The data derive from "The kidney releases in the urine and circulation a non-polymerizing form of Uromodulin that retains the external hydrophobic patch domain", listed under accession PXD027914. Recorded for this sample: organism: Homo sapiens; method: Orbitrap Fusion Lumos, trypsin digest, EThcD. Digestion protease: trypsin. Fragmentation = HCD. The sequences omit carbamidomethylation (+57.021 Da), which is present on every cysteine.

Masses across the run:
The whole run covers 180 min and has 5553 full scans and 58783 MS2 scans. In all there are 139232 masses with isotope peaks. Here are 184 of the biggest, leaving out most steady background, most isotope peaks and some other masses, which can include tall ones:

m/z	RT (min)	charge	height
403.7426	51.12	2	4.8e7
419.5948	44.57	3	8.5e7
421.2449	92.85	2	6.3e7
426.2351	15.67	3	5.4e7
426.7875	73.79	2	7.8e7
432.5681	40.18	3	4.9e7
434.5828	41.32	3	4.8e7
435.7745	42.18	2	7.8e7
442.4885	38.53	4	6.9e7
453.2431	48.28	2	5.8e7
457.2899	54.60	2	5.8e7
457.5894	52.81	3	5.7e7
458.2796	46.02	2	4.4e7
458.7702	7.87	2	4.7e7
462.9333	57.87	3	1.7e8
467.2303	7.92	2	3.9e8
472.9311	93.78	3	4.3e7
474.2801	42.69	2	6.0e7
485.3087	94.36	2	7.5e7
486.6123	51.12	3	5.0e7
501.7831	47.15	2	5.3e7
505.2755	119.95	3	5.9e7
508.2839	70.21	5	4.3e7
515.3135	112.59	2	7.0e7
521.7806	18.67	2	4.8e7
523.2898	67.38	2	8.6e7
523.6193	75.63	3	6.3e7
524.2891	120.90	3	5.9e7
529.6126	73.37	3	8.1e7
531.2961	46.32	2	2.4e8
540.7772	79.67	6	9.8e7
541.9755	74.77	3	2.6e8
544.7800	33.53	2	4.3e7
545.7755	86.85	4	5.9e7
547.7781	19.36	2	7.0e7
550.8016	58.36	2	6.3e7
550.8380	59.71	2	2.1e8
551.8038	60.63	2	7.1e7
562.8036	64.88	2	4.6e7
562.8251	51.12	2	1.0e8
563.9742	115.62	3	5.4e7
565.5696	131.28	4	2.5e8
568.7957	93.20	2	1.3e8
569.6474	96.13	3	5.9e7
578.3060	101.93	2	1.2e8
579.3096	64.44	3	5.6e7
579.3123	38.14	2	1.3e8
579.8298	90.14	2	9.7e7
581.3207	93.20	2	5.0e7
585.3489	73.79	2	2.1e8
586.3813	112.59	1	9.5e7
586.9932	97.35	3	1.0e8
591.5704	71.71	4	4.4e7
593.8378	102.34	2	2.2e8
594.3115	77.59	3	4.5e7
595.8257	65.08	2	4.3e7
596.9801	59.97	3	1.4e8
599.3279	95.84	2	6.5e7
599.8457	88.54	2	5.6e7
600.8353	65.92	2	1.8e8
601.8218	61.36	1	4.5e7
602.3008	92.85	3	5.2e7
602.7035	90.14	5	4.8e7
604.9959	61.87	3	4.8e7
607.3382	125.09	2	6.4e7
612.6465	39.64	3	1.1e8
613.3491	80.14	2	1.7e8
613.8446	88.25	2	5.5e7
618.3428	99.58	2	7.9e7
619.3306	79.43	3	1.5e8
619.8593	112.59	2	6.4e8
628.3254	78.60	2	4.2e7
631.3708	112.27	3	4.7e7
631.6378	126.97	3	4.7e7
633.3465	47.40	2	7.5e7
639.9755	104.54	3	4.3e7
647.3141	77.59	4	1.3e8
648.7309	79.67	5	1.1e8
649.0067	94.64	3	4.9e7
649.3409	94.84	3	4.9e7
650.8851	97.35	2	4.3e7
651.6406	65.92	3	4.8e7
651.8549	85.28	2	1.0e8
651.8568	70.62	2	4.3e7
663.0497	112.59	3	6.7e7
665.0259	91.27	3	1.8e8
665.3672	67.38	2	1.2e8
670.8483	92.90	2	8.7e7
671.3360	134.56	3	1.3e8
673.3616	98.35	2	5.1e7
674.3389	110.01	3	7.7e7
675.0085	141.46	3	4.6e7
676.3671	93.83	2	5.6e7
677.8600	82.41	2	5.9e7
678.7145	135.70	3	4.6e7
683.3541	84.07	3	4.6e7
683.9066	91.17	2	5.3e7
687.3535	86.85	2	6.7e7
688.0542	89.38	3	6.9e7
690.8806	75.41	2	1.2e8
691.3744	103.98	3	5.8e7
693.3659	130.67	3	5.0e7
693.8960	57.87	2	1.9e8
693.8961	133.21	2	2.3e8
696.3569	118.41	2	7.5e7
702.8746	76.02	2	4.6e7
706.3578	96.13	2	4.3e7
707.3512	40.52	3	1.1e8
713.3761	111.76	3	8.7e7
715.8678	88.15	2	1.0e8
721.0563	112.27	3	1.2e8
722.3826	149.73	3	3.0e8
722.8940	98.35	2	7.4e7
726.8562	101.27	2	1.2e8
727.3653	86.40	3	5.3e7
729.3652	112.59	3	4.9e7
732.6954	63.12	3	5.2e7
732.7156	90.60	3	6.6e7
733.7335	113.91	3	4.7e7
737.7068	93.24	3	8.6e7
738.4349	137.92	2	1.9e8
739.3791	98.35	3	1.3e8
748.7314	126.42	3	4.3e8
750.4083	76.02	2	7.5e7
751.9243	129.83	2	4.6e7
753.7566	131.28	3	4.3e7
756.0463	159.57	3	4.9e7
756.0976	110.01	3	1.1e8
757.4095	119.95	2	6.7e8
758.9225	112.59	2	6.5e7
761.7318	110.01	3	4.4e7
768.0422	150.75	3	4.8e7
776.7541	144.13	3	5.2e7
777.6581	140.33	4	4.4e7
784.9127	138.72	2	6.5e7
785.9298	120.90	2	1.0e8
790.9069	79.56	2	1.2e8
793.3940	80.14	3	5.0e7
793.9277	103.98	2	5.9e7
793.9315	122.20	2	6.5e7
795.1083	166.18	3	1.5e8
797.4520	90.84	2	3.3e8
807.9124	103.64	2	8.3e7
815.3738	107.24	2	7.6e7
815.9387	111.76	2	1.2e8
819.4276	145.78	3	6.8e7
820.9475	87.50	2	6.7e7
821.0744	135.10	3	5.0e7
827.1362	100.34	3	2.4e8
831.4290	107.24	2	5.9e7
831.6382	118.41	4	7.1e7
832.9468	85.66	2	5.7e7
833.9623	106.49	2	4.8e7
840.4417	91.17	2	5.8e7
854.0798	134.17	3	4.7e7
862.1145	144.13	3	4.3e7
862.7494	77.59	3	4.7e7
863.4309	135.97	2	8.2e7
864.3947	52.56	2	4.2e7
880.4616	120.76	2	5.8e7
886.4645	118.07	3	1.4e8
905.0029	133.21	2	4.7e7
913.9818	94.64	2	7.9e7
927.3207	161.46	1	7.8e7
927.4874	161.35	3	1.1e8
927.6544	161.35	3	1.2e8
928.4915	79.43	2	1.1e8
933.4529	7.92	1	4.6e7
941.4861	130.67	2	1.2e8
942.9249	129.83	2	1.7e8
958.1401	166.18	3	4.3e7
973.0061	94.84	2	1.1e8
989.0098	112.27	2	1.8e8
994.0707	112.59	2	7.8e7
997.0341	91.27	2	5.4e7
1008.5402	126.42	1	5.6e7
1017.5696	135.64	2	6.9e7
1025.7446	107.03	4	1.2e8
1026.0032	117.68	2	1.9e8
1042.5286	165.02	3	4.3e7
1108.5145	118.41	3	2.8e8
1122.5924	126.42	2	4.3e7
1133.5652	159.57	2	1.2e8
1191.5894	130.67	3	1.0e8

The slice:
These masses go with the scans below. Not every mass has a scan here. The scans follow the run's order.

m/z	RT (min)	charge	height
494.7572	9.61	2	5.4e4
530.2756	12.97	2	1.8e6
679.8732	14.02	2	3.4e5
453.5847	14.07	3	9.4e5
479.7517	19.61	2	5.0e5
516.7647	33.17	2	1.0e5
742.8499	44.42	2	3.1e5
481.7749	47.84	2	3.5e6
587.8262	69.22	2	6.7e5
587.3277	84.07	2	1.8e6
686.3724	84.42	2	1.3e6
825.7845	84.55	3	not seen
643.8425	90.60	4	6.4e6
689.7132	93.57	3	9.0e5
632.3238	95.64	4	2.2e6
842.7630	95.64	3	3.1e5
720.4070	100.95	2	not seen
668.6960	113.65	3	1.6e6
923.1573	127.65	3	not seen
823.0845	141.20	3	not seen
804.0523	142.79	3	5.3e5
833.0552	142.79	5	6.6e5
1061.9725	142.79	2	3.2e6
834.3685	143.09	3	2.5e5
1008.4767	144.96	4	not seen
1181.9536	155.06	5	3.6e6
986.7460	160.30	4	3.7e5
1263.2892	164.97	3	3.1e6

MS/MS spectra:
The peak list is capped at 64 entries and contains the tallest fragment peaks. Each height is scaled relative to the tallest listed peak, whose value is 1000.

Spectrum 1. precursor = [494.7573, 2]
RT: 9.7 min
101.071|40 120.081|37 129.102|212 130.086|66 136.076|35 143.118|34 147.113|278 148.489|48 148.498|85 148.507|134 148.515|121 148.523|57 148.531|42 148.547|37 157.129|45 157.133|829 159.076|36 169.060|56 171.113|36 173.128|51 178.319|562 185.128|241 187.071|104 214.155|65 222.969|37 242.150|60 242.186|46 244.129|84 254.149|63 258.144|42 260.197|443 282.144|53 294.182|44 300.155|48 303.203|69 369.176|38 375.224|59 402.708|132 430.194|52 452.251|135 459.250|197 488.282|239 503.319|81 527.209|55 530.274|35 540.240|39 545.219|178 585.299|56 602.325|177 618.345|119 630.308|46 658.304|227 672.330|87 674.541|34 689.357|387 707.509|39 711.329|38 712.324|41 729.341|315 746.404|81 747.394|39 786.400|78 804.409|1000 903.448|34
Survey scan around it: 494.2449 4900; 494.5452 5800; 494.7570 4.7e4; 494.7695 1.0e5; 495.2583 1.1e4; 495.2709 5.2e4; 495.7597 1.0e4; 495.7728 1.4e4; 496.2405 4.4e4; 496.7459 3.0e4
Possible sequences:
  EGLSNGQGVK [strong]
Fragment matches:
* 101.071 = immonium Q
* 129.102 = y1-H2O
* 130.086 = y1-NH3
* 147.113 = y1
* 159.076 = a2
* 169.060 = b2-H2O
* 187.071 = b2
* 258.144 = internal-GLS
* 282.144 = b3-H2O
* 300.155 = b3
* 303.203 = y3
* 369.176 = b4-H2O
* 488.282 = y5
* 540.240 = b6-H2O
* 585.299 = y6-NH3
* 602.325 = y6
* 672.330 = y7-NH3
* 689.357 = y7
Likely interfering peptide: ALGEDKDLK, charge 2, m/z 494.77; its peaks: b2 185.128, b3 242.150, y2 260.197, y3 375.224, y4 503.319, y5 618.345, b7 729.341, y7 804.409

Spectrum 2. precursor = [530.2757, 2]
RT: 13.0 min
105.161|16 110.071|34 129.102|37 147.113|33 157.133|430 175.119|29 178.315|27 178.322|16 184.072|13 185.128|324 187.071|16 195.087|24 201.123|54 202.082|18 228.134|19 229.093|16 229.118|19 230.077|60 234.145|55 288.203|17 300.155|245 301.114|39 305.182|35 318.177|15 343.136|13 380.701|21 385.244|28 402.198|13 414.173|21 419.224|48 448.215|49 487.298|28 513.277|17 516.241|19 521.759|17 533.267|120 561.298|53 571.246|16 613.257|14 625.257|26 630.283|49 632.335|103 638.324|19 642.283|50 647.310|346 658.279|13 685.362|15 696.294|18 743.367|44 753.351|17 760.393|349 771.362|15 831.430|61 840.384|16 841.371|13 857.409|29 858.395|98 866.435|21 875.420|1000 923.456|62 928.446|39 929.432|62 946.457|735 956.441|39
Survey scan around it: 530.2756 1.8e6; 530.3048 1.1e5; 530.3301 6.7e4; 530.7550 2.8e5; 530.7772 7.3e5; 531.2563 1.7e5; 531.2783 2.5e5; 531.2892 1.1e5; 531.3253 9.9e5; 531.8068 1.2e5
Possible sequences:
  IADLNNNASK [moderate]
  IADINNNASK [very weak]
Fragment matches under the best match:
* 129.102 = y1-H2O
* 147.113 = y1
* 157.133 = a2
* 185.128 = b2
* 187.071 = internal-AD
* 201.123 = internal-DL-CO
* 228.134 = internal-LN
* 229.093 = internal-NN
* 229.118 = internal-DL
* 234.145 = y2
* 300.155 = b3
* 305.182 = y3
* 343.136 = internal-NNN
* 380.701 = y7(2+)
* 402.198 = y4-NH3
* 414.173 = internal-NNNA
* 419.224 = y4
* 516.241 = y5-NH3
* 521.759 = parent-NH3(2+)
* 533.267 = y5
* 630.283 = y6-NH3
* 647.310 = y6
* 743.367 = y7-NH3
* 760.393 = y7
* 857.409 = y8-H2O
* 858.395 = y8-NH3
* 875.420 = y8
* 928.446 = y9-H2O
* 929.432 = y9-NH3
* 946.457 = y9

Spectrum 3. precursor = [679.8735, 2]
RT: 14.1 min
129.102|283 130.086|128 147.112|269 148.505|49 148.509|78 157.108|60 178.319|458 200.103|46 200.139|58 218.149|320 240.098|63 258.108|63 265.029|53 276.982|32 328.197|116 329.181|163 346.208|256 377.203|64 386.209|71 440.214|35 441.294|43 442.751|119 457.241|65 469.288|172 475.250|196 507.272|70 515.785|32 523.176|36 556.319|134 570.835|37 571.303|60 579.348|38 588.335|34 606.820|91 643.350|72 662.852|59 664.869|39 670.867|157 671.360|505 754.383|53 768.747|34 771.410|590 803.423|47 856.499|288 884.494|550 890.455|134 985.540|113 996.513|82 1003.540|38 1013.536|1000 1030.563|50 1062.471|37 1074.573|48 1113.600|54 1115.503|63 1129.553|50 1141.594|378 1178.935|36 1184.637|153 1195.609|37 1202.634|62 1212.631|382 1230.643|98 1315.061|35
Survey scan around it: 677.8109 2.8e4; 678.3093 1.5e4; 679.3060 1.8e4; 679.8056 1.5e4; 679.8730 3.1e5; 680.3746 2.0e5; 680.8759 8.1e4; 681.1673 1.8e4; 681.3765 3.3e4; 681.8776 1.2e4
Possible sequences:
  RQAISSQIEQAK [very strong]
Fragment matches:
* 129.102 = y1-H2O
* 130.086 = y1-NH3
* 147.112 = y1
* 200.103 = internal-QA
* 200.139 = y2-H2O
* 218.149 = y2
* 240.098 = internal-EQ-H2O
* 258.108 = internal-EQ
* 328.197 = y3-H2O
* 329.181 = y3-NH3
* 346.208 = y3
* 377.203 = b7-H2O(2+)
* 386.209 = b7(2+)
* 441.294 = a4
* 442.751 = b8(2+)
* 457.241 = y4-H2O
* 469.288 = b4
* 475.250 = y4
* 507.272 = b9(2+)
* 556.319 = b5
* 571.303 = b10(2+)
* 588.335 = y5
* 606.820 = b11(2+)
* 643.350 = b6
* 670.867 = parent-H2O(2+)
* 671.360 = parent-NH3(2+)
* 754.383 = b7-NH3
* 771.410 = b7
* 803.423 = y7
* 856.499 = a8
* 884.494 = b8
* 890.455 = y8
* 985.540 = a9
* 996.513 = b9-NH3
* 1003.540 = y9
* 1013.536 = b9
* 1074.573 = y10
* 1113.600 = a10
* 1141.594 = b10
* 1184.637 = a11
* 1195.609 = b11-NH3
* 1202.634 = y11
* 1212.631 = b11

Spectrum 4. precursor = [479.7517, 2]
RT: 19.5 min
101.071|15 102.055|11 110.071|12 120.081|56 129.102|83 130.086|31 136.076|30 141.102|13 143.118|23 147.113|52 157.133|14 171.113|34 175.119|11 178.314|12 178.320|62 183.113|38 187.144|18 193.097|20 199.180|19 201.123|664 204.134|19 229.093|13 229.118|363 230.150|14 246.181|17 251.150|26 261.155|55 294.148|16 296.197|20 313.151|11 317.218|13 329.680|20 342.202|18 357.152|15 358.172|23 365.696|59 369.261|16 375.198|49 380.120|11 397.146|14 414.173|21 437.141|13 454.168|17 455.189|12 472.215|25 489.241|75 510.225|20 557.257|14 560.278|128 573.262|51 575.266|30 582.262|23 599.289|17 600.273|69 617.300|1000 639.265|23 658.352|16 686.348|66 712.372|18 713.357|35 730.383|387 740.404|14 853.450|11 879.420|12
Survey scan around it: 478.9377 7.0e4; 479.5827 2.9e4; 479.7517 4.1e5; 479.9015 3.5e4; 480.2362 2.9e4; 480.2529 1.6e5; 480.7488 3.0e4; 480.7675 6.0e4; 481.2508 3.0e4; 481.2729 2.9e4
Possible sequences:
  DLIGANNGGK [very strong]
Fragment matches:
* 129.102 = y1-H2O
* 130.086 = y1-NH3
* 143.118 = internal-IG-CO
* 147.113 = y1
* 171.113 = internal-IG
* 201.123 = a2
* 204.134 = y2
* 229.093 = internal-NN
* 229.118 = b2
* 261.155 = y3
* 342.202 = b3
* 357.152 = internal-GANN
* 358.172 = y4-NH3
* 365.696 = y8(2+)
* 375.198 = y4
* 472.215 = y5-NH3
* 489.241 = y5
* 560.278 = y6
* 600.273 = y7-NH3
* 617.300 = y7
* 713.357 = y8-NH3
* 730.383 = y8
Likely interfering peptide: ASREELLESEM[+15.9949]K, charge 3, m/z 479.90; its peaks: y2 294.148, y4 510.225, b5 573.262, y5 639.265, b6 686.348

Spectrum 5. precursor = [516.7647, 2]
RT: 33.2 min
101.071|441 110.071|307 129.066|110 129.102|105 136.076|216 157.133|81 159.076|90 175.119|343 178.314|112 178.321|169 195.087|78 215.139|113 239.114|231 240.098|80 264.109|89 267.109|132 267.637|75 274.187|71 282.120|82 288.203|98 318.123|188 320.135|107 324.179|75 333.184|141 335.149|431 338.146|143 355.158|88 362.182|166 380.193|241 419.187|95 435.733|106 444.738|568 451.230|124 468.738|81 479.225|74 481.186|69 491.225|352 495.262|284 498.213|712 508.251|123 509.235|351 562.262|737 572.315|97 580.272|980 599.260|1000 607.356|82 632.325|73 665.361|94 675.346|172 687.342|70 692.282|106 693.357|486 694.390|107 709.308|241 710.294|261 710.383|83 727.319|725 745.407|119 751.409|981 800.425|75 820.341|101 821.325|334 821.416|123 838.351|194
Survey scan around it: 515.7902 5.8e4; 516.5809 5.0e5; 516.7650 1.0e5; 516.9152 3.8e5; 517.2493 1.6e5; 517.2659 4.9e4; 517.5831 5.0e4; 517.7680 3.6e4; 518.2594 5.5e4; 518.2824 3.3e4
Possible sequences:
  TGELDELQK [strong]
Fragment matches:
* 101.071 = immonium Q
* 129.102 = y1-H2O
* 159.076 = b2
* 498.213 = b5-H2O
* 508.251 = parent-NH3(2+)
* 632.325 = y5
* 745.407 = y6
Likely interfering peptide: EIHEALQQTYCR, charge 3, m/z 516.58; its peaks: y1 175.119, y2 335.149, b3 380.193, b4 509.235, b5 580.272, y4 599.260, b6 693.357, y5 727.319, b7 821.416

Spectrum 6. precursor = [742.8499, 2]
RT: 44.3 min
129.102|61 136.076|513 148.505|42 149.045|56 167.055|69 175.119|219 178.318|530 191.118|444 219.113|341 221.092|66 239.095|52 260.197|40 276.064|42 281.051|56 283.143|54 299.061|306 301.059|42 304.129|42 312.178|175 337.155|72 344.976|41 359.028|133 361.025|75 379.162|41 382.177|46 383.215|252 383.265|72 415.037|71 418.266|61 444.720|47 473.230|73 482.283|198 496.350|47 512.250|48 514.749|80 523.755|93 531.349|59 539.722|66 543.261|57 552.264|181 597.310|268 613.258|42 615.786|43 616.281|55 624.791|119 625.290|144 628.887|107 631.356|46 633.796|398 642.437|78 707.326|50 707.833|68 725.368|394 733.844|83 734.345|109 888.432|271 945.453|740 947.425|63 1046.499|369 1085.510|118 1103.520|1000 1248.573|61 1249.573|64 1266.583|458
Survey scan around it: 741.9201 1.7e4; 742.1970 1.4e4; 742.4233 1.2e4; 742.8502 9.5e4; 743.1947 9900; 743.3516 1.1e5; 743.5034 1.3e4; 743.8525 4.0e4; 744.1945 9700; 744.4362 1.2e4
Possible sequences:
  AFYGTGYQDVAHR [very strong]
Fragment matches:
* 136.076 = immonium Y
* 175.119 = y1
* 191.118 = a2
* 219.113 = b2
* 221.092 = internal-YG
* 312.178 = y2
* 379.162 = internal-YGTG
* 382.177 = b3
* 383.215 = y3
* 444.720 = y7(2+)
* 473.230 = y8(2+)
* 482.283 = y4
* 514.749 = y9-H2O(2+)
* 523.755 = y9(2+)
* 543.261 = y10-H2O(2+)
* 552.264 = y10(2+)
* 597.310 = y5
* 624.791 = y11-H2O(2+)
* 625.290 = y11-H2O(2+) iso1
* 633.796 = y11(2+)
* 707.326 = y12(2+)
* 707.833 = y12(2+) iso1
* 725.368 = y6
* 733.844 = parent-H2O(2+)
* 734.345 = parent-H2O(2+) iso1
* 888.432 = y7
* 945.453 = y8
* 1046.499 = y9
* 1085.510 = y10-H2O
* 1103.520 = y10
* 1248.573 = y11-H2O
* 1249.573 = y11-H2O iso1
* 1266.583 = y11

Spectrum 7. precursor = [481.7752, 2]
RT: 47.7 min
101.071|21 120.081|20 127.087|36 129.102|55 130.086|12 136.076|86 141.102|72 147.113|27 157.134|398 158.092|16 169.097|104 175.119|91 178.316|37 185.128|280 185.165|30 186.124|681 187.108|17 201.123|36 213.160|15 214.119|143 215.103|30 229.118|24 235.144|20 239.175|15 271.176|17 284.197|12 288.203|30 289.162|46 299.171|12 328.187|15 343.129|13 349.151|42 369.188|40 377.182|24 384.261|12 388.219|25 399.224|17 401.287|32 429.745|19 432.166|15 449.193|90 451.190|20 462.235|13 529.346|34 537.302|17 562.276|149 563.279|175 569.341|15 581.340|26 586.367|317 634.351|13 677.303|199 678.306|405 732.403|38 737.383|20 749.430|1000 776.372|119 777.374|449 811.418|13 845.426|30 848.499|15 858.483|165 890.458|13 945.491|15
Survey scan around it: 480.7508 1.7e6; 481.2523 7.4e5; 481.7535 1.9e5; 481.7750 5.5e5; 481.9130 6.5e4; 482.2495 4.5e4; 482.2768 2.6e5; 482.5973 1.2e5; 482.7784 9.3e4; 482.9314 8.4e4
Possible sequences:
  NVYGQILR [very strong]
Fragment matches:
* 101.071 = immonium Q
* 136.076 = immonium Y
* 158.092 = y1-NH3
* 175.119 = y1
* 186.124 = a2
* 214.119 = b2
* 271.176 = y2-NH3
* 288.203 = y2
* 299.171 = internal-GQI
* 349.151 = internal-YGQ
* 377.182 = b3
* 384.261 = y3-NH3
* 401.287 = y3
* 462.235 = internal-YGQI
* 529.346 = y4
* 569.341 = y5-NH3
* 586.367 = y5
* 732.403 = y6-NH3
* 749.430 = y6
* 848.499 = y7
Likely interfering peptide: ALVDLCGGR, charge 2, m/z 480.75; its peaks: b2 185.128, b3 284.197, y3 289.162, b4 399.224, y4 449.193, y5 562.276, y6 677.303, y7 776.372

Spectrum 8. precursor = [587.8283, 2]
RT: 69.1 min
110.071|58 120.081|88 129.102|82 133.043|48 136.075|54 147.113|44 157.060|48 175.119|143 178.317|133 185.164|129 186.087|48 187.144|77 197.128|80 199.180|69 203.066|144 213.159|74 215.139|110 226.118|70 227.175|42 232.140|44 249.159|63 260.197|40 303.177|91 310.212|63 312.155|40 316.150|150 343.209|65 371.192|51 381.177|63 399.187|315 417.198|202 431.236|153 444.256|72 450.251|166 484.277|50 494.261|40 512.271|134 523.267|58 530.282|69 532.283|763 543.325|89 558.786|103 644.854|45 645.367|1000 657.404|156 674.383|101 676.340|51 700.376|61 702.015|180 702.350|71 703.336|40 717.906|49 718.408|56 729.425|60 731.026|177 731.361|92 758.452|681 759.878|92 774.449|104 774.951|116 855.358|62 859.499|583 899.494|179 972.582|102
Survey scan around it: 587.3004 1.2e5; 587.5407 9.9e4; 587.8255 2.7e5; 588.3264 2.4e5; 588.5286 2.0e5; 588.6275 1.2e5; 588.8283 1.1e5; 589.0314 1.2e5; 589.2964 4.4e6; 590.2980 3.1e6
Possible sequences:
  SDLTLLTQAGR [very strong]
Fragment matches:
* 175.119 = y1
* 187.144 = internal-LT-CO
* 197.128 = internal-LT-H2O
* 199.180 = internal-LL-CO
* 203.066 = b2
* 215.139 = internal-LT
* 227.175 = internal-LL
* 232.140 = y2
* 303.177 = y3
* 316.150 = b3
* 399.187 = b4-H2O
* 417.198 = b4
* 431.236 = y4
* 512.271 = b5-H2O
* 530.282 = b5
* 532.283 = y5
* 645.367 = y6
* 758.452 = y7
* 859.499 = y8
* 972.582 = y9

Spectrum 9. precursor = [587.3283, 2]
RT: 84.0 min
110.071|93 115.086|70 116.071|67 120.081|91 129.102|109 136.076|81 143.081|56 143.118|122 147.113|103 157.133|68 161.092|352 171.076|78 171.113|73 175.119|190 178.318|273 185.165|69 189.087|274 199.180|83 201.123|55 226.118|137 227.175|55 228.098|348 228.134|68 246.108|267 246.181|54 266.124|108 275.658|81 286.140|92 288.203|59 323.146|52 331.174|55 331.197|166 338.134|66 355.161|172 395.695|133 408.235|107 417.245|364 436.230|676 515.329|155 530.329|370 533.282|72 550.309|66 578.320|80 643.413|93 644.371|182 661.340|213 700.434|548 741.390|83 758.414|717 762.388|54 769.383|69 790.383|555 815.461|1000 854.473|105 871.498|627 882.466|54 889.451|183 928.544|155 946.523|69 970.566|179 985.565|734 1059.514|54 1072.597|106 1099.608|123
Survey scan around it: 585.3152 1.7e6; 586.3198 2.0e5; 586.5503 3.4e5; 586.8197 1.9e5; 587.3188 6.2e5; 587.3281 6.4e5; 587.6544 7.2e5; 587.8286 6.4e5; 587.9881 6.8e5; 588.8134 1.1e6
Possible sequences:
  TSGLDGLLGNVK [very strong]
Fragment matches:
* 129.102 = y1-H2O
* 143.118 = internal-GL-CO
* 147.113 = y1
* 161.092 = a2
* 171.076 = b2-H2O
* 171.113 = internal-GL
* 189.087 = b2
* 199.180 = internal-LL-CO
* 227.175 = internal-LL
* 228.098 = b3-H2O
* 246.108 = b3
* 246.181 = y2
* 286.140 = internal-GLD
* 408.235 = y8(2+)
* 417.245 = y4
* 530.329 = y5
* 578.320 = parent-H2O(2+)
* 643.413 = y6
* 700.434 = y7
* 815.461 = y8
* 928.544 = y9
* 985.565 = y10
* 1072.597 = y11

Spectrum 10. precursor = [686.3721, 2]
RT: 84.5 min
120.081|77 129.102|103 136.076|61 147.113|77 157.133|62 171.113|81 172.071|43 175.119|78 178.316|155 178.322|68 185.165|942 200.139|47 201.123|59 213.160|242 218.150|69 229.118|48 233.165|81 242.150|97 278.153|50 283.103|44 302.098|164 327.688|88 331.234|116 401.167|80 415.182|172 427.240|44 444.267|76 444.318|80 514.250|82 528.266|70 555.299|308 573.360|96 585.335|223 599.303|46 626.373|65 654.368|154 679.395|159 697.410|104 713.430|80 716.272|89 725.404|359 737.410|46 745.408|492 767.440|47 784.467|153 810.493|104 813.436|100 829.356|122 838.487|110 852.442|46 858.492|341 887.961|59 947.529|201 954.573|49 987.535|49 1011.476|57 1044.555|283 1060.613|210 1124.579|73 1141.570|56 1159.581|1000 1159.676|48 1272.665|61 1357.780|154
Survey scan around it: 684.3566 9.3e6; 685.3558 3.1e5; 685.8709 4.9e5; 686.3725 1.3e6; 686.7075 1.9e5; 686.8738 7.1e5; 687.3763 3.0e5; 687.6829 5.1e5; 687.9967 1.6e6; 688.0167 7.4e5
Possible sequences:
  VIDGEIGDEILAK [very strong]
Fragment matches:
* 129.102 = y1-H2O
* 147.113 = y1
* 171.113 = internal-IG
* 185.165 = a2
* 200.139 = y2-H2O
* 201.123 = y2-NH3
* 213.160 = b2
* 218.150 = y2
* 229.118 = internal-ID
* 302.098 = internal-DGE
* 331.234 = y3
* 415.182 = internal-IDGE
* 444.318 = y4
* 514.250 = b5
* 573.360 = y5
* 745.408 = y7
* 858.492 = y8
* 987.535 = y9
* 1044.555 = y10
* 1141.570 = y11-H2O
* 1159.581 = y11
* 1272.665 = y12
Likely interfering peptide: RVGNQVALQGNMDPTVLYAKPEAIR, charge 4, m/z 685.87; its peaks: y1 175.119, b4 427.240, b5 555.299, y5 585.335, b6 654.368, y6 713.430, b7 725.404, y7 784.467, b8 838.487, y8 947.529, y9 1060.613, y10 1159.676, y12 1357.780

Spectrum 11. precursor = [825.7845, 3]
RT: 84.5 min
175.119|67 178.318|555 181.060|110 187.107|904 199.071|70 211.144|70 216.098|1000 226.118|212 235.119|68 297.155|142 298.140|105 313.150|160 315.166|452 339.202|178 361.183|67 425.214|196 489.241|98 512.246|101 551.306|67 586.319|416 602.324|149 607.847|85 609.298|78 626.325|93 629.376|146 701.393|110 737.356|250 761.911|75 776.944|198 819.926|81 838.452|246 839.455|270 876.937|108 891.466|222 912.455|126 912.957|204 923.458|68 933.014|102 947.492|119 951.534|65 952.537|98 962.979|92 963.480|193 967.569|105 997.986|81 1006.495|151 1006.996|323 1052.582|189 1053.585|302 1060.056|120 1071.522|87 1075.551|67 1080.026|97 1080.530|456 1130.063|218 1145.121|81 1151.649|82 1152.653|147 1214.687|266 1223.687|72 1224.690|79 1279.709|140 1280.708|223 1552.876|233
Possible sequences:
  ASIKADPHAPLLPLQPQSPQAQPA [strong]
Fragment matches:
* 187.107 = y2
* 297.155 = y3-H2O
* 298.140 = y3-NH3
* 313.150 = internal-PQS
* 315.166 = y3
* 339.202 = internal-PLQ
* 425.214 = internal-PQAQ
* 551.306 = b11(2+)
* 586.319 = b6
* 607.847 = b12(2+)
* 609.298 = internal-PQSPQA
* 629.376 = internal-PHAPLL
* 776.944 = b15(2+)
* 891.466 = b9
* 923.458 = y9
* 933.014 = b18(2+)
* 1145.121 = b22(2+)
* 1214.687 = b12
* 1552.876 = b15
Likely interfering peptide: SQVFSTADDNQGAVTIHVLQGER, charge 3, m/z 824.74; its peaks: y1 175.119, b2 216.098, y3 361.183, y4 489.241, y5 602.324, y6 701.393, y7 838.452, y8 951.534, y9 1052.582, y10 1151.649, y12 1279.709

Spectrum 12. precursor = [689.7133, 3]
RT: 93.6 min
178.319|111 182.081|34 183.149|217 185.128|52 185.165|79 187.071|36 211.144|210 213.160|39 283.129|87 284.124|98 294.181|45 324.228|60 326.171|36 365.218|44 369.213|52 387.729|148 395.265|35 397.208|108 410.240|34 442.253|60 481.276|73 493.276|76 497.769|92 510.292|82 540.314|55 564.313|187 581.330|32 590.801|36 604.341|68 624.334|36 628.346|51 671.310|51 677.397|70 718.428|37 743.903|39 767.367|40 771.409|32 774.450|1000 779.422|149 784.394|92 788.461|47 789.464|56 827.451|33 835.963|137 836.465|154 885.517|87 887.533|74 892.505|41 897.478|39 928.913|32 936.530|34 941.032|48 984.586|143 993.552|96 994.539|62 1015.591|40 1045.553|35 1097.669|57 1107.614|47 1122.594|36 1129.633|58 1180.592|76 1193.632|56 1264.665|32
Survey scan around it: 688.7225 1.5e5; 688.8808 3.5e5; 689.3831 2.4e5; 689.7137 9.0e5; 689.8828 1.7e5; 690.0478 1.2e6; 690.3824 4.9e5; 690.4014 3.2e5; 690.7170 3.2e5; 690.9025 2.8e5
Possible sequences:
  ADPLIANDKNQLPIAGAAFK [very strong]
Fragment matches:
* 183.149 = internal-PL-CO
* 185.128 = internal-IA
* 187.071 = b2
* 211.144 = internal-PL
* 284.124 = b3
* 294.181 = y2
* 324.228 = internal-PLI
* 326.171 = internal-DPL
* 365.218 = y3
* 369.213 = a4
* 387.729 = y8(2+)
* 395.265 = internal-PLIA
* 397.208 = b4
* 410.240 = internal-PIAGA
* 481.276 = internal-PIAGAA
* 493.276 = y5
* 510.292 = b5
* 564.313 = y6
* 581.330 = b6
* 590.801 = b11(2+)
* 624.334 = internal-PLIAND
* 677.397 = y7
* 743.903 = y14(2+)
* 774.450 = y8
* 779.422 = y15(2+)
* 827.451 = y16-NH3(2+)
* 835.963 = y16(2+)
* 836.465 = y16(2+) iso1
* 887.533 = y9
* 892.505 = y17(2+)
* 941.032 = y18(2+)
* 1015.591 = y10
* 1129.633 = y11
* 1180.592 = b11

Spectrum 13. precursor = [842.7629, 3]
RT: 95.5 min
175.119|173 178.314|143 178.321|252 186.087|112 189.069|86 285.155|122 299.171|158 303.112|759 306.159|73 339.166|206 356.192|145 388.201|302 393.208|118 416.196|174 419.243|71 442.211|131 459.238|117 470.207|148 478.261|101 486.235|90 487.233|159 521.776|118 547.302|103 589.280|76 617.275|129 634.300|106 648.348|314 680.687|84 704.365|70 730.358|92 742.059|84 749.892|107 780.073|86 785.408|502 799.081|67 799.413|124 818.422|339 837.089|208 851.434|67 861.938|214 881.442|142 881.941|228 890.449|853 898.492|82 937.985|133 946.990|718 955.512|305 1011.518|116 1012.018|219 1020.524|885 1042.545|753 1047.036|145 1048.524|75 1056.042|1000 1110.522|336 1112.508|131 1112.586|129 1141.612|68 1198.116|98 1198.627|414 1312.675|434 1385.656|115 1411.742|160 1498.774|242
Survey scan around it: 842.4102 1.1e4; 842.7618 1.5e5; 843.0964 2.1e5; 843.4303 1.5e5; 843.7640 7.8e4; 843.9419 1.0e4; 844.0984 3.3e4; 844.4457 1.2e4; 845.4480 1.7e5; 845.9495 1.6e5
Possible sequences:
  MGNLAFLGSHSVNGVSGLHTQLMR [very strong]
Fragment matches:
* 175.119 = y1
* 189.069 = b2
* 285.155 = internal-GNL
* 299.171 = internal-NLA
* 303.112 = b3
* 306.159 = y2
* 356.192 = internal-GNLA
* 388.201 = a4
* 393.208 = y6(2+)
* 416.196 = b4
* 419.243 = y3
* 459.238 = a5
* 470.207 = b5-NH3
* 478.261 = y8(2+)
* 487.233 = b5
* 521.776 = y9(2+)
* 547.302 = y4
* 617.275 = b6-NH3
* 634.300 = b6
* 648.348 = y5
* 730.358 = b7-NH3
* 742.059 = y21(3+)
* 749.892 = y14(2+)
* 780.073 = y22(3+)
* 785.408 = y6
* 799.081 = y23(3+)
* 799.413 = y23(3+) iso1
* 818.422 = y15(2+)
* 837.089 = parent-NH3(3+)
* 861.938 = y16(2+)
* 881.442 = y17-H2O(2+)
* 881.941 = y17-NH3(2+)
* 890.449 = y17(2+)
* 898.492 = y7
* 937.985 = y18-H2O(2+)
* 946.990 = y18(2+)
* 955.512 = y8
* 1011.518 = y19-H2O(2+)
* 1012.018 = y19-NH3(2+)
* 1020.524 = y19(2+)
* 1042.545 = y9
* 1047.036 = y20-H2O(2+)
* 1056.042 = y20(2+)
* 1112.586 = y21(2+)
* 1141.612 = y10
* 1198.116 = y23(2+)
* 1198.627 = y11
* 1312.675 = y12
* 1385.656 = b14
* 1411.742 = y13
* 1498.774 = y14

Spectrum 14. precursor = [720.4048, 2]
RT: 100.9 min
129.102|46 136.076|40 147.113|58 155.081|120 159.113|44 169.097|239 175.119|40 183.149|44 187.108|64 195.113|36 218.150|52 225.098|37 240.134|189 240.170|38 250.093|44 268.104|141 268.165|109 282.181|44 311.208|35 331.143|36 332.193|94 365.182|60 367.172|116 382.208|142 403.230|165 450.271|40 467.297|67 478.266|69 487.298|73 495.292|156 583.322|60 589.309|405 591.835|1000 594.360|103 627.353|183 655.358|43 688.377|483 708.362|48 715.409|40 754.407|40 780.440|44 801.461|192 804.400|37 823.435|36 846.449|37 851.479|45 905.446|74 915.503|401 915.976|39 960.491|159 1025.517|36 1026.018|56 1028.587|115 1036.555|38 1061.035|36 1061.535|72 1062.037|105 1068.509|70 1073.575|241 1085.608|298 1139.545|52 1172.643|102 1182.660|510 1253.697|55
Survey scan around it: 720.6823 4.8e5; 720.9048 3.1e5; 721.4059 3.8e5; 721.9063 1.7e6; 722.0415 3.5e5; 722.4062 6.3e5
Possible sequences:
  VSAPGLNIVWANAK [very strong]
Fragment matches:
* 129.102 = y1-H2O
* 147.113 = y1
* 155.081 = internal-PG
* 159.113 = a2
* 169.097 = b2-H2O
* 187.108 = b2
* 218.150 = y2
* 240.134 = b3-H2O
* 268.165 = internal-PGL
* 332.193 = y3
* 382.208 = internal-PGLN
* 403.230 = y4
* 495.292 = internal-PGLNI
* 583.322 = y11-NH3(2+)
* 589.309 = y5
* 591.835 = y11(2+)
* 594.360 = internal-PGLNIV
* 627.353 = y12(2+)
* 688.377 = y6
* 801.461 = y7
* 915.503 = y8
* 1028.587 = y9
* 1085.608 = y10
* 1182.660 = y11
* 1253.697 = y12

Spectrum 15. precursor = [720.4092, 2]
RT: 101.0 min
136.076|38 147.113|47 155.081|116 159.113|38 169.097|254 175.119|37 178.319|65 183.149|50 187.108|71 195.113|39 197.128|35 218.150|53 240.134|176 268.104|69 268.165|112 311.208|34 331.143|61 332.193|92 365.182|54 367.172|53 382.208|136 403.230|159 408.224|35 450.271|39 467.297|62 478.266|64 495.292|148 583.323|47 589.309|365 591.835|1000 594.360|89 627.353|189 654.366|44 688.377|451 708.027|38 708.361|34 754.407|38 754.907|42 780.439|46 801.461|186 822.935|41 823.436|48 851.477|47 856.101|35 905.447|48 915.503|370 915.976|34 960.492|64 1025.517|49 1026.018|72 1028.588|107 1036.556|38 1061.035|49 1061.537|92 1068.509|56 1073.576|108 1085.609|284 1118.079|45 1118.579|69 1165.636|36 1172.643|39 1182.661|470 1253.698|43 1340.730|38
The same precursor as scan 14 and at about the same time. Shared peaks include scan 14's y7, y8, y9, y10, y11, y11(2+), y12 and y12(2+).
Possible sequences:
  VSAPGLNIVWANAK [strong]
Fragment matches:
* 147.113 = y1
* 155.081 = internal-PG
* 159.113 = a2
* 169.097 = b2-H2O
* 187.108 = b2
* 218.150 = y2
* 240.134 = b3-H2O
* 268.165 = internal-PGL
* 332.193 = y3
* 382.208 = internal-PGLN
* 403.230 = y4
* 495.292 = internal-PGLNI
* 583.323 = y11-NH3(2+)
* 589.309 = y5
* 591.835 = y11(2+)
* 594.360 = internal-PGLNIV
* 627.353 = y12(2+)
* 688.377 = y6
* 801.461 = y7
* 915.503 = y8
* 1028.588 = y9
* 1085.609 = y10
* 1165.636 = y11-NH3
* 1182.661 = y11
* 1253.698 = y12
* 1340.730 = y13

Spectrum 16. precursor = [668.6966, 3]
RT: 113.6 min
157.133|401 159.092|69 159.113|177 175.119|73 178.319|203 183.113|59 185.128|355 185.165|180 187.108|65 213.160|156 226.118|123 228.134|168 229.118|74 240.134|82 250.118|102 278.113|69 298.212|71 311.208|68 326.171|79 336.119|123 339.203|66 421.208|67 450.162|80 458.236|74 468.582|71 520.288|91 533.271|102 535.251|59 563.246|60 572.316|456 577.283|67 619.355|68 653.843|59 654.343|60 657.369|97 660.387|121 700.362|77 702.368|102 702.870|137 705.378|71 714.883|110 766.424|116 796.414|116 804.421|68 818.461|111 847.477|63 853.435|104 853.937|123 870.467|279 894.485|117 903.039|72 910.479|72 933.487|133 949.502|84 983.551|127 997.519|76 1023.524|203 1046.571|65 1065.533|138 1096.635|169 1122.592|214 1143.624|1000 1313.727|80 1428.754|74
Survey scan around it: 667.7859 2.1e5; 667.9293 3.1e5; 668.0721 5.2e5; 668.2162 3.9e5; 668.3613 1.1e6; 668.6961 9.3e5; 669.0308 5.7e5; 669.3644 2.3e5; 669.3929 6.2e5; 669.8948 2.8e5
Possible sequences:
  ALLNYDGLPLDIKESVDK with an M+1 precursor [very strong]
Fragment matches:
* 157.133 = a2
* 159.113 = internal-SV-CO
* 185.128 = b2
* 187.108 = internal-SV
* 228.134 = internal-LN
* 229.118 = internal-LD
* 250.118 = internal-NY-CO
* 278.113 = internal-NY
* 298.212 = b3
* 326.171 = internal-PLD
* 336.119 = internal-YDG
* 450.162 = internal-NYDG
* 572.316 = y10(2+)
* 577.283 = y5
* 657.369 = y12(2+)
* 705.378 = y6
* 714.883 = y13(2+)
* 796.414 = y14(2+)
* 818.461 = y7
* 853.435 = y15(2+)
* 853.937 = y15(2+) iso1
* 933.487 = y8
* 1046.571 = y9
* 1143.624 = y10
* 1313.727 = y12
* 1428.754 = y13

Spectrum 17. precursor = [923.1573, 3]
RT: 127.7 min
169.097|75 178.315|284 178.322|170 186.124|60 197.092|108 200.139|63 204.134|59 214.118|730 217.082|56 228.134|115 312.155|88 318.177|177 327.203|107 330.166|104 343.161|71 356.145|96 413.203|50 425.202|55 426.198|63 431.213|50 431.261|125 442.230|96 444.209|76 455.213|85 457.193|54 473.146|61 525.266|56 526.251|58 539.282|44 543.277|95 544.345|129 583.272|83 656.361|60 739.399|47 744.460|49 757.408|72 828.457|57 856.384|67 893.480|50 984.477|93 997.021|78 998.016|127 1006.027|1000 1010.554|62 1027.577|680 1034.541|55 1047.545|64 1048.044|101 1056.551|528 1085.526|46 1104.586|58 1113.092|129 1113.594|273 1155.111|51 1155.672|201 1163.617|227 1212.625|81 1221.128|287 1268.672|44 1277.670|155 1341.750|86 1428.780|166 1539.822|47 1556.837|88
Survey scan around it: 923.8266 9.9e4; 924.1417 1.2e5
Possible sequences:
  VNLDTLTPEEVQSWKPGETVLLNGK [very strong]
Fragment matches:
* 186.124 = a2
* 197.092 = b2-NH3
* 200.139 = internal-NL-CO
* 204.134 = y2
* 214.118 = b2
* 217.082 = internal-DT
* 228.134 = internal-NL
* 312.155 = internal-LDT-H2O
* 318.177 = y3
* 327.203 = b3
* 330.166 = internal-LDT
* 343.161 = internal-NLD
* 356.145 = internal-PEE
* 425.202 = b4-NH3
* 431.213 = internal-DTLT
* 431.261 = y4
* 442.230 = b4
* 444.209 = internal-NLDT
* 455.213 = internal-PEEV
* 457.193 = internal-TPEE
* 525.266 = b5-H2O
* 526.251 = b5-NH3
* 543.277 = b5
* 544.345 = y5
* 583.272 = internal-PEEVQ
* 656.361 = b6
* 739.399 = b7-H2O
* 744.460 = y7
* 757.408 = b7
* 828.457 = y15(2+)
* 997.021 = y18-H2O(2+)
* 1006.027 = y18(2+)
* 1010.554 = y10-NH3
* 1027.577 = y10
* 1047.545 = y19-H2O(2+)
* 1048.044 = y19-NH3(2+)
* 1056.551 = y19(2+)
* 1104.586 = y20-NH3(2+)
* 1113.092 = y20(2+)
* 1113.594 = y20(2+) iso1
* 1155.111 = y21-NH3(2+)
* 1155.672 = y11
* 1163.617 = y21(2+)
* 1212.625 = y22-NH3(2+)
* 1221.128 = y22(2+)
* 1268.672 = y23-H2O(2+)
* 1277.670 = y23(2+)
* 1341.750 = y12
* 1428.780 = y13
* 1539.822 = y14-NH3
* 1556.837 = y14

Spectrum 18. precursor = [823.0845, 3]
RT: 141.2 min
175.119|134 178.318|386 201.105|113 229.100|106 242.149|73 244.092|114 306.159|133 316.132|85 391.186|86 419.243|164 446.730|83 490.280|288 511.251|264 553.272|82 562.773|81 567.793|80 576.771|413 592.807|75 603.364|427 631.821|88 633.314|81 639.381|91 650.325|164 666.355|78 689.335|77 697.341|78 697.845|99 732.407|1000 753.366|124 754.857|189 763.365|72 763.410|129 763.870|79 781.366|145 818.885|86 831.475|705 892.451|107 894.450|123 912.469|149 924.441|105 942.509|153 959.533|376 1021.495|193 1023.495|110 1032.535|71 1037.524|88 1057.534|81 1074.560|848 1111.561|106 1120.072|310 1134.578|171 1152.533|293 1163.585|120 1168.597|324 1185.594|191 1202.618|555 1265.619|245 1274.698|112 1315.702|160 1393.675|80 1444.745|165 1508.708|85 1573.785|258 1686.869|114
Possible sequences:
  MPSGGTIHIEEIQDQVELALMR [very strong]
Fragment matches:
* 175.119 = y1
* 201.105 = a2
* 229.100 = b2
* 242.149 = internal-IQ
* 244.092 = internal-QD
* 306.159 = y2
* 316.132 = b3
* 391.186 = b8(2+)
* 419.243 = y3
* 490.280 = y4
* 576.771 = b11(2+)
* 592.807 = y10-H2O(2+)
* 603.364 = y5
* 633.314 = b12(2+)
* 697.341 = b13(2+)
* 697.845 = b13(2+) iso1
* 732.407 = y6
* 753.366 = a8
* 754.857 = b14(2+)
* 781.366 = b8
* 818.885 = b15(2+)
* 831.475 = y7
* 894.450 = b9
* 912.469 = y15(2+)
* 942.509 = y8-NH3
* 959.533 = y8
* 1023.495 = b10
* 1057.534 = y9-NH3
* 1074.560 = y9
* 1111.561 = y20-NH3(2+)
* 1120.072 = y20(2+)
* 1152.533 = b11
* 1168.597 = y21(2+)
* 1185.594 = y10-NH3
* 1202.618 = y10
* 1265.619 = b12
* 1315.702 = y11
* 1393.675 = b13
* 1444.745 = y12
* 1508.708 = b14
* 1573.785 = y13
* 1686.869 = y14

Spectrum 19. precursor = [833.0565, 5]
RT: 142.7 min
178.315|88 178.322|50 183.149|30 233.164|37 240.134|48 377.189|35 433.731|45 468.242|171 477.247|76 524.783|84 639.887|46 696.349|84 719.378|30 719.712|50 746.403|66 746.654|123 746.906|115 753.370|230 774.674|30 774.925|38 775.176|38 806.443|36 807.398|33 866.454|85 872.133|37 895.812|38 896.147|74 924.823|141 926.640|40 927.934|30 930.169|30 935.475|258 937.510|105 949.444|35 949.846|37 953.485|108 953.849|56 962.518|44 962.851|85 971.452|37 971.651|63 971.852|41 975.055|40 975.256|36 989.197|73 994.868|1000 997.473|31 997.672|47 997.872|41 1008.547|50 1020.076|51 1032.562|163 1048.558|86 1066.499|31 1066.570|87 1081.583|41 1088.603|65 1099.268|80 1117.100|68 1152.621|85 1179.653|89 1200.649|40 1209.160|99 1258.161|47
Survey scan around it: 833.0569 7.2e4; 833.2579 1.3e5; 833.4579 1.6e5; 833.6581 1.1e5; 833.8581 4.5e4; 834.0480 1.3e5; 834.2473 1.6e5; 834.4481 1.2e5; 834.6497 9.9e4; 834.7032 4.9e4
Possible sequences:
  HMVASGLGISILPLSAVDSHHYAQGVIEVRPLTPPVPFR [strong]
Fragment matches:
* 377.189 = b8(2+)
* 433.731 = b9(2+)
* 468.242 = b10-H2O(2+)
* 477.247 = b10(2+)
* 524.783 = b11-H2O(2+)
* 639.887 = y11(2+)
* 696.349 = b7
* 753.370 = b8
* 866.454 = b9
* 872.133 = y23(3+)
* 895.812 = y24(3+)
* 896.147 = y24(3+) iso1
* 924.823 = y25(3+)
* 935.475 = b10-H2O
* 953.485 = b10
* 962.518 = y26(3+)
* 962.851 = y26(3+) iso1
* 1020.076 = y18(2+)
* 1032.562 = y28(3+)
* 1048.558 = b11-H2O
* 1066.570 = b11
* 1088.603 = y19(2+)
* 1099.268 = y30(3+)
* 1179.653 = b12
* 1200.649 = y21(2+)
* 1258.161 = y22(2+)

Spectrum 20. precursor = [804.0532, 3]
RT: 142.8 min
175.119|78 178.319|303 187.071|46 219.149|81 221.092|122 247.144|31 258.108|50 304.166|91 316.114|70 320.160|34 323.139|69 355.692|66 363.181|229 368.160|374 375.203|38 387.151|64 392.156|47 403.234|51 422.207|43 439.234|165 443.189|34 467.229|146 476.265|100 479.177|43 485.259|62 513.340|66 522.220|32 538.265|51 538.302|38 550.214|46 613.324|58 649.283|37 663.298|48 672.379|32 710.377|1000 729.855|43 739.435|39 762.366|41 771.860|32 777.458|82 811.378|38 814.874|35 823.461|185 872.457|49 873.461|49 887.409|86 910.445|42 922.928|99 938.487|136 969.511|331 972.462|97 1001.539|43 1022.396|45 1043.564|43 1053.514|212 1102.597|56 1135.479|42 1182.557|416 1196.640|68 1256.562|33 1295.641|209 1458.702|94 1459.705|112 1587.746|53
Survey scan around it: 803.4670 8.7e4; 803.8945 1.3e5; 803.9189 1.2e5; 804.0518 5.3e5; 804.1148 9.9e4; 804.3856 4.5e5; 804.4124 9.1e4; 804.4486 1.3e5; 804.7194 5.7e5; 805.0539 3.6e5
Possible sequences:
  YGFVVAGEEYLEDDIPHIGMR [very strong]
Fragment matches:
* 175.119 = y1
* 187.071 = internal-GE
* 219.149 = internal-FV-CO
* 221.092 = b2
* 247.144 = internal-FV
* 258.108 = internal-AGE
* 304.166 = internal-GFV
* 316.114 = internal-GEE
* 355.692 = y6(2+)
* 363.181 = y3
* 368.160 = b3
* 387.151 = internal-AGEE
* 403.234 = internal-GFVV
* 439.234 = a4
* 467.229 = b4
* 476.265 = y4
* 479.177 = internal-GEEY
* 613.324 = y5
* 710.377 = y6
* 729.855 = y12(2+)
* 823.461 = y7
* 887.409 = y15(2+)
* 922.928 = y16(2+)
* 938.487 = y8
* 972.462 = y17(2+)
* 1053.514 = y9
* 1182.557 = y10
* 1295.641 = y11
* 1458.702 = y12
* 1459.705 = y12 iso1
* 1587.746 = y13

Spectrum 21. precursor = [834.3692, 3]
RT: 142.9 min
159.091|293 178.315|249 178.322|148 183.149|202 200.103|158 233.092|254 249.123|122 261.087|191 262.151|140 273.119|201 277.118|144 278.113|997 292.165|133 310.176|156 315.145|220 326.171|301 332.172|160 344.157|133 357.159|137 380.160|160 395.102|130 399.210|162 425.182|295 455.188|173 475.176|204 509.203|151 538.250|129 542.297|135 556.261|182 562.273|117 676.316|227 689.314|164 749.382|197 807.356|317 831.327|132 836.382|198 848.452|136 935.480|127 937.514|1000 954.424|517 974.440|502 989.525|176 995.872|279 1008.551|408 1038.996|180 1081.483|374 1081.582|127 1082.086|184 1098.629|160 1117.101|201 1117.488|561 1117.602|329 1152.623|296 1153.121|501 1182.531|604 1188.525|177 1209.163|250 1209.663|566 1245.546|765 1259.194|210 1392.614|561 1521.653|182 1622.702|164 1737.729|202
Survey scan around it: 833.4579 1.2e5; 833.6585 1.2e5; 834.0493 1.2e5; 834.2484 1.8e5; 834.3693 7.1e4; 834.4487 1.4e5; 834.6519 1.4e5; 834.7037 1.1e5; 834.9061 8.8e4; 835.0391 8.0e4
Possible sequences:
  YNFEPLDTEFGAYFMNYHSR [very strong]
Fragment matches:
* 261.087 = b2-NH3
* 262.151 = y2
* 278.113 = b2
* 326.171 = internal-PLD
* 399.210 = y3
* 425.182 = b3
* 556.261 = internal-PLDTE
* 562.273 = y4
* 676.316 = y5
* 807.356 = y6
* 954.424 = y7
* 974.440 = y16(2+)
* 1117.488 = y8
* 1188.525 = y9
* 1245.546 = y10
* 1392.614 = y11
* 1521.653 = y12
* 1622.702 = y13
* 1737.729 = y14

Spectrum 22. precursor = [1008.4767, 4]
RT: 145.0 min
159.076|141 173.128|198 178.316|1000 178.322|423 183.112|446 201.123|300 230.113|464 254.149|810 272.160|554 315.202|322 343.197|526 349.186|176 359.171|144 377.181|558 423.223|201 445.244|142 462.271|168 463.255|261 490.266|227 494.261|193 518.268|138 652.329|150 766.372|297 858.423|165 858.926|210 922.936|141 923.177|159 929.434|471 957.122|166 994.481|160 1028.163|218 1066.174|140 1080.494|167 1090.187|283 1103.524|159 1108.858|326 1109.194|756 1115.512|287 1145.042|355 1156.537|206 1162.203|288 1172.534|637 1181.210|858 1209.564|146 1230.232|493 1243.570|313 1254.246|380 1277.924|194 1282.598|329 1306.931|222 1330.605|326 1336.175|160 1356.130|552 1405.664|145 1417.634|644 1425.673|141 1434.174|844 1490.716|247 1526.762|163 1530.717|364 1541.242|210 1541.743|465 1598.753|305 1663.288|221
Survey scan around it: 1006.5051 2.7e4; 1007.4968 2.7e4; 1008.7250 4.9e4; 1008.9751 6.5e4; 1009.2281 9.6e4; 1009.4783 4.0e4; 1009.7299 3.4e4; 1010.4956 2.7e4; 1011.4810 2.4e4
Possible sequences:
  ISAAFGCGADTLGVFFEKEGEEGKLSSAGWYNSAAFEK [very strong]
Fragment matches:
* 159.076 = internal-SA
* 173.128 = a2
* 183.112 = b2-H2O
* 201.123 = b2
* 230.113 = internal-SAA
* 254.149 = b3-H2O
* 272.160 = b3
* 315.202 = a4
* 343.197 = b4
* 377.181 = internal-SAAF
* 423.223 = y3
* 462.271 = a5
* 490.266 = b5
* 494.261 = y4
* 652.329 = y6
* 766.372 = y7
* 858.423 = y16(2+)
* 858.926 = y16(2+) iso1
* 922.936 = y17(2+)
* 929.434 = y8
* 1066.174 = y29(3+)
* 1080.494 = y20(2+)
* 1108.858 = y31(3+)
* 1109.194 = y31(3+) iso1
* 1115.512 = y9
* 1162.203 = y32(3+)
* 1172.534 = y10
* 1181.210 = y33(3+)
* 1230.232 = y34(3+)
* 1243.570 = y11
* 1282.598 = y23(2+)
* 1330.605 = y12
* 1356.130 = y24(2+)
* 1405.664 = y25(2+)
* 1417.634 = y13
* 1425.673 = y26-NH3(2+)
* 1434.174 = y26(2+)
* 1490.716 = y27(2+)
* 1530.717 = y14
* 1541.242 = y28(2+)
* 1541.743 = y28(2+) iso1
* 1598.753 = y29(2+)

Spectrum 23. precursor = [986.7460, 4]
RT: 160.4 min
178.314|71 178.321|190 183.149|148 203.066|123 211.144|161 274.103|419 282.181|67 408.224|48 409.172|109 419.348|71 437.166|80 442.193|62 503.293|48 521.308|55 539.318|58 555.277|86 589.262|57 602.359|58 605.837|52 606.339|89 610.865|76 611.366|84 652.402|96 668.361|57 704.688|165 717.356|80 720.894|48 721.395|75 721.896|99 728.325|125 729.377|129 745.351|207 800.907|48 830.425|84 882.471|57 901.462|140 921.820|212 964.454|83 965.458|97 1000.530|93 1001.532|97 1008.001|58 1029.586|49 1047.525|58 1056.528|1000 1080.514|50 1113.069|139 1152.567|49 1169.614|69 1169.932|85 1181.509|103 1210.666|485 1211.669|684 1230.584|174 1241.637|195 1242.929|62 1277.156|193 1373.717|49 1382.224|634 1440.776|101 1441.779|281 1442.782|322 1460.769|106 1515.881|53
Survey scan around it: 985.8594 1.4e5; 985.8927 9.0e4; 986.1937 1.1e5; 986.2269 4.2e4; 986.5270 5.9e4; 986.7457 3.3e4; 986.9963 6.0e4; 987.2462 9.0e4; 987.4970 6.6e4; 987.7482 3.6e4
Possible sequences:
  SDAYPTENFGVPLAGSLIPWIDKELPNGQSREEWK [strong]
Fragment matches:
* 183.149 = internal-PL-CO
* 203.066 = b2
* 211.144 = internal-PL
* 274.103 = b3
* 282.181 = internal-PLA
* 409.172 = a4
* 437.166 = b4
* 442.193 = internal-PTEN
* 539.318 = internal-PLAGSL
* 589.262 = internal-PTENF
* 704.688 = y17(3+)
* 800.907 = y13(2+)
* 921.820 = y24(3+)
* 1008.001 = y16(2+)
* 1047.525 = y17-H2O(2+)
* 1056.528 = y17(2+)
* 1113.069 = y18(2+)
* 1169.614 = y19(2+)
* 1169.932 = y31(3+)
* 1181.509 = b11
* 1230.584 = y10
* 1241.637 = y21(2+)
* 1277.156 = y22(2+)
* 1373.717 = y24-NH3(2+)
* 1382.224 = y24(2+)
Likely interfering peptide: FINTMTQQPTVEQLIPLVATPDQELK, charge 3, m/z 985.53; its peaks: y6 729.377, y7 830.425, y8 901.462, b8 964.454, y9 1000.530, y11 1210.666

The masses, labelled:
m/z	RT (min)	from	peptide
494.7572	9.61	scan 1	EGLSNGQGVK
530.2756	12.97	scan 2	IADLNNNASK (I or L uncertain)
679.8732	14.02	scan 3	RQAISSQIEQAK
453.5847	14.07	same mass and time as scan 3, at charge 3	RQAISSQIEQAK
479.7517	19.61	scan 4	DLIGANNGGK
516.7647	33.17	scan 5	TGELDELQK
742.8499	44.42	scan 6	AFYGTGYQDVAHR
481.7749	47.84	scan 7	NVYGQILR
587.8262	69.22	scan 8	SDLTLLTQAGR
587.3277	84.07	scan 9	TSGLDGLLGNVK
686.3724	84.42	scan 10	VIDGEIGDEILAK
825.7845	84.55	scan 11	ASIKADPHAPLLPLQPQSPQAQPA
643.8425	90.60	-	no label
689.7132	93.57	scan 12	ADPLIANDKNQLPIAGAAFK
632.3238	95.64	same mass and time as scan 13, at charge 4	MGNLAFLGSHSVNGVSGLHTQLMR
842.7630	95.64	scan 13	MGNLAFLGSHSVNGVSGLHTQLMR
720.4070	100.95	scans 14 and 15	VSAPGLNIVWANAK
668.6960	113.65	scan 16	ALLNYDGLPLDIKESVDK with an M+1 precursor
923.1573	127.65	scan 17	VNLDTLTPEEVQSWKPGETVLLNGK
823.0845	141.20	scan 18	MPSGGTIHIEEIQDQVELALMR
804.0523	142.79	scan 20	YGFVVAGEEYLEDDIPHIGMR
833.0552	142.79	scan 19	HMVASGLGISILPLSAVDSHHYAQGVIEVRPLTPPVPFR
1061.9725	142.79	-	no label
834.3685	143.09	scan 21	YNFEPLDTEFGAYFMNYHSR
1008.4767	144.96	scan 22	ISAAFGCGADTLGVFFEKEGEEGKLSSAGWYNSAAFEK
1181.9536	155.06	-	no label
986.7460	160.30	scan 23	SDAYPTENFGVPLAGSLIPWIDKELPNGQSREEWK
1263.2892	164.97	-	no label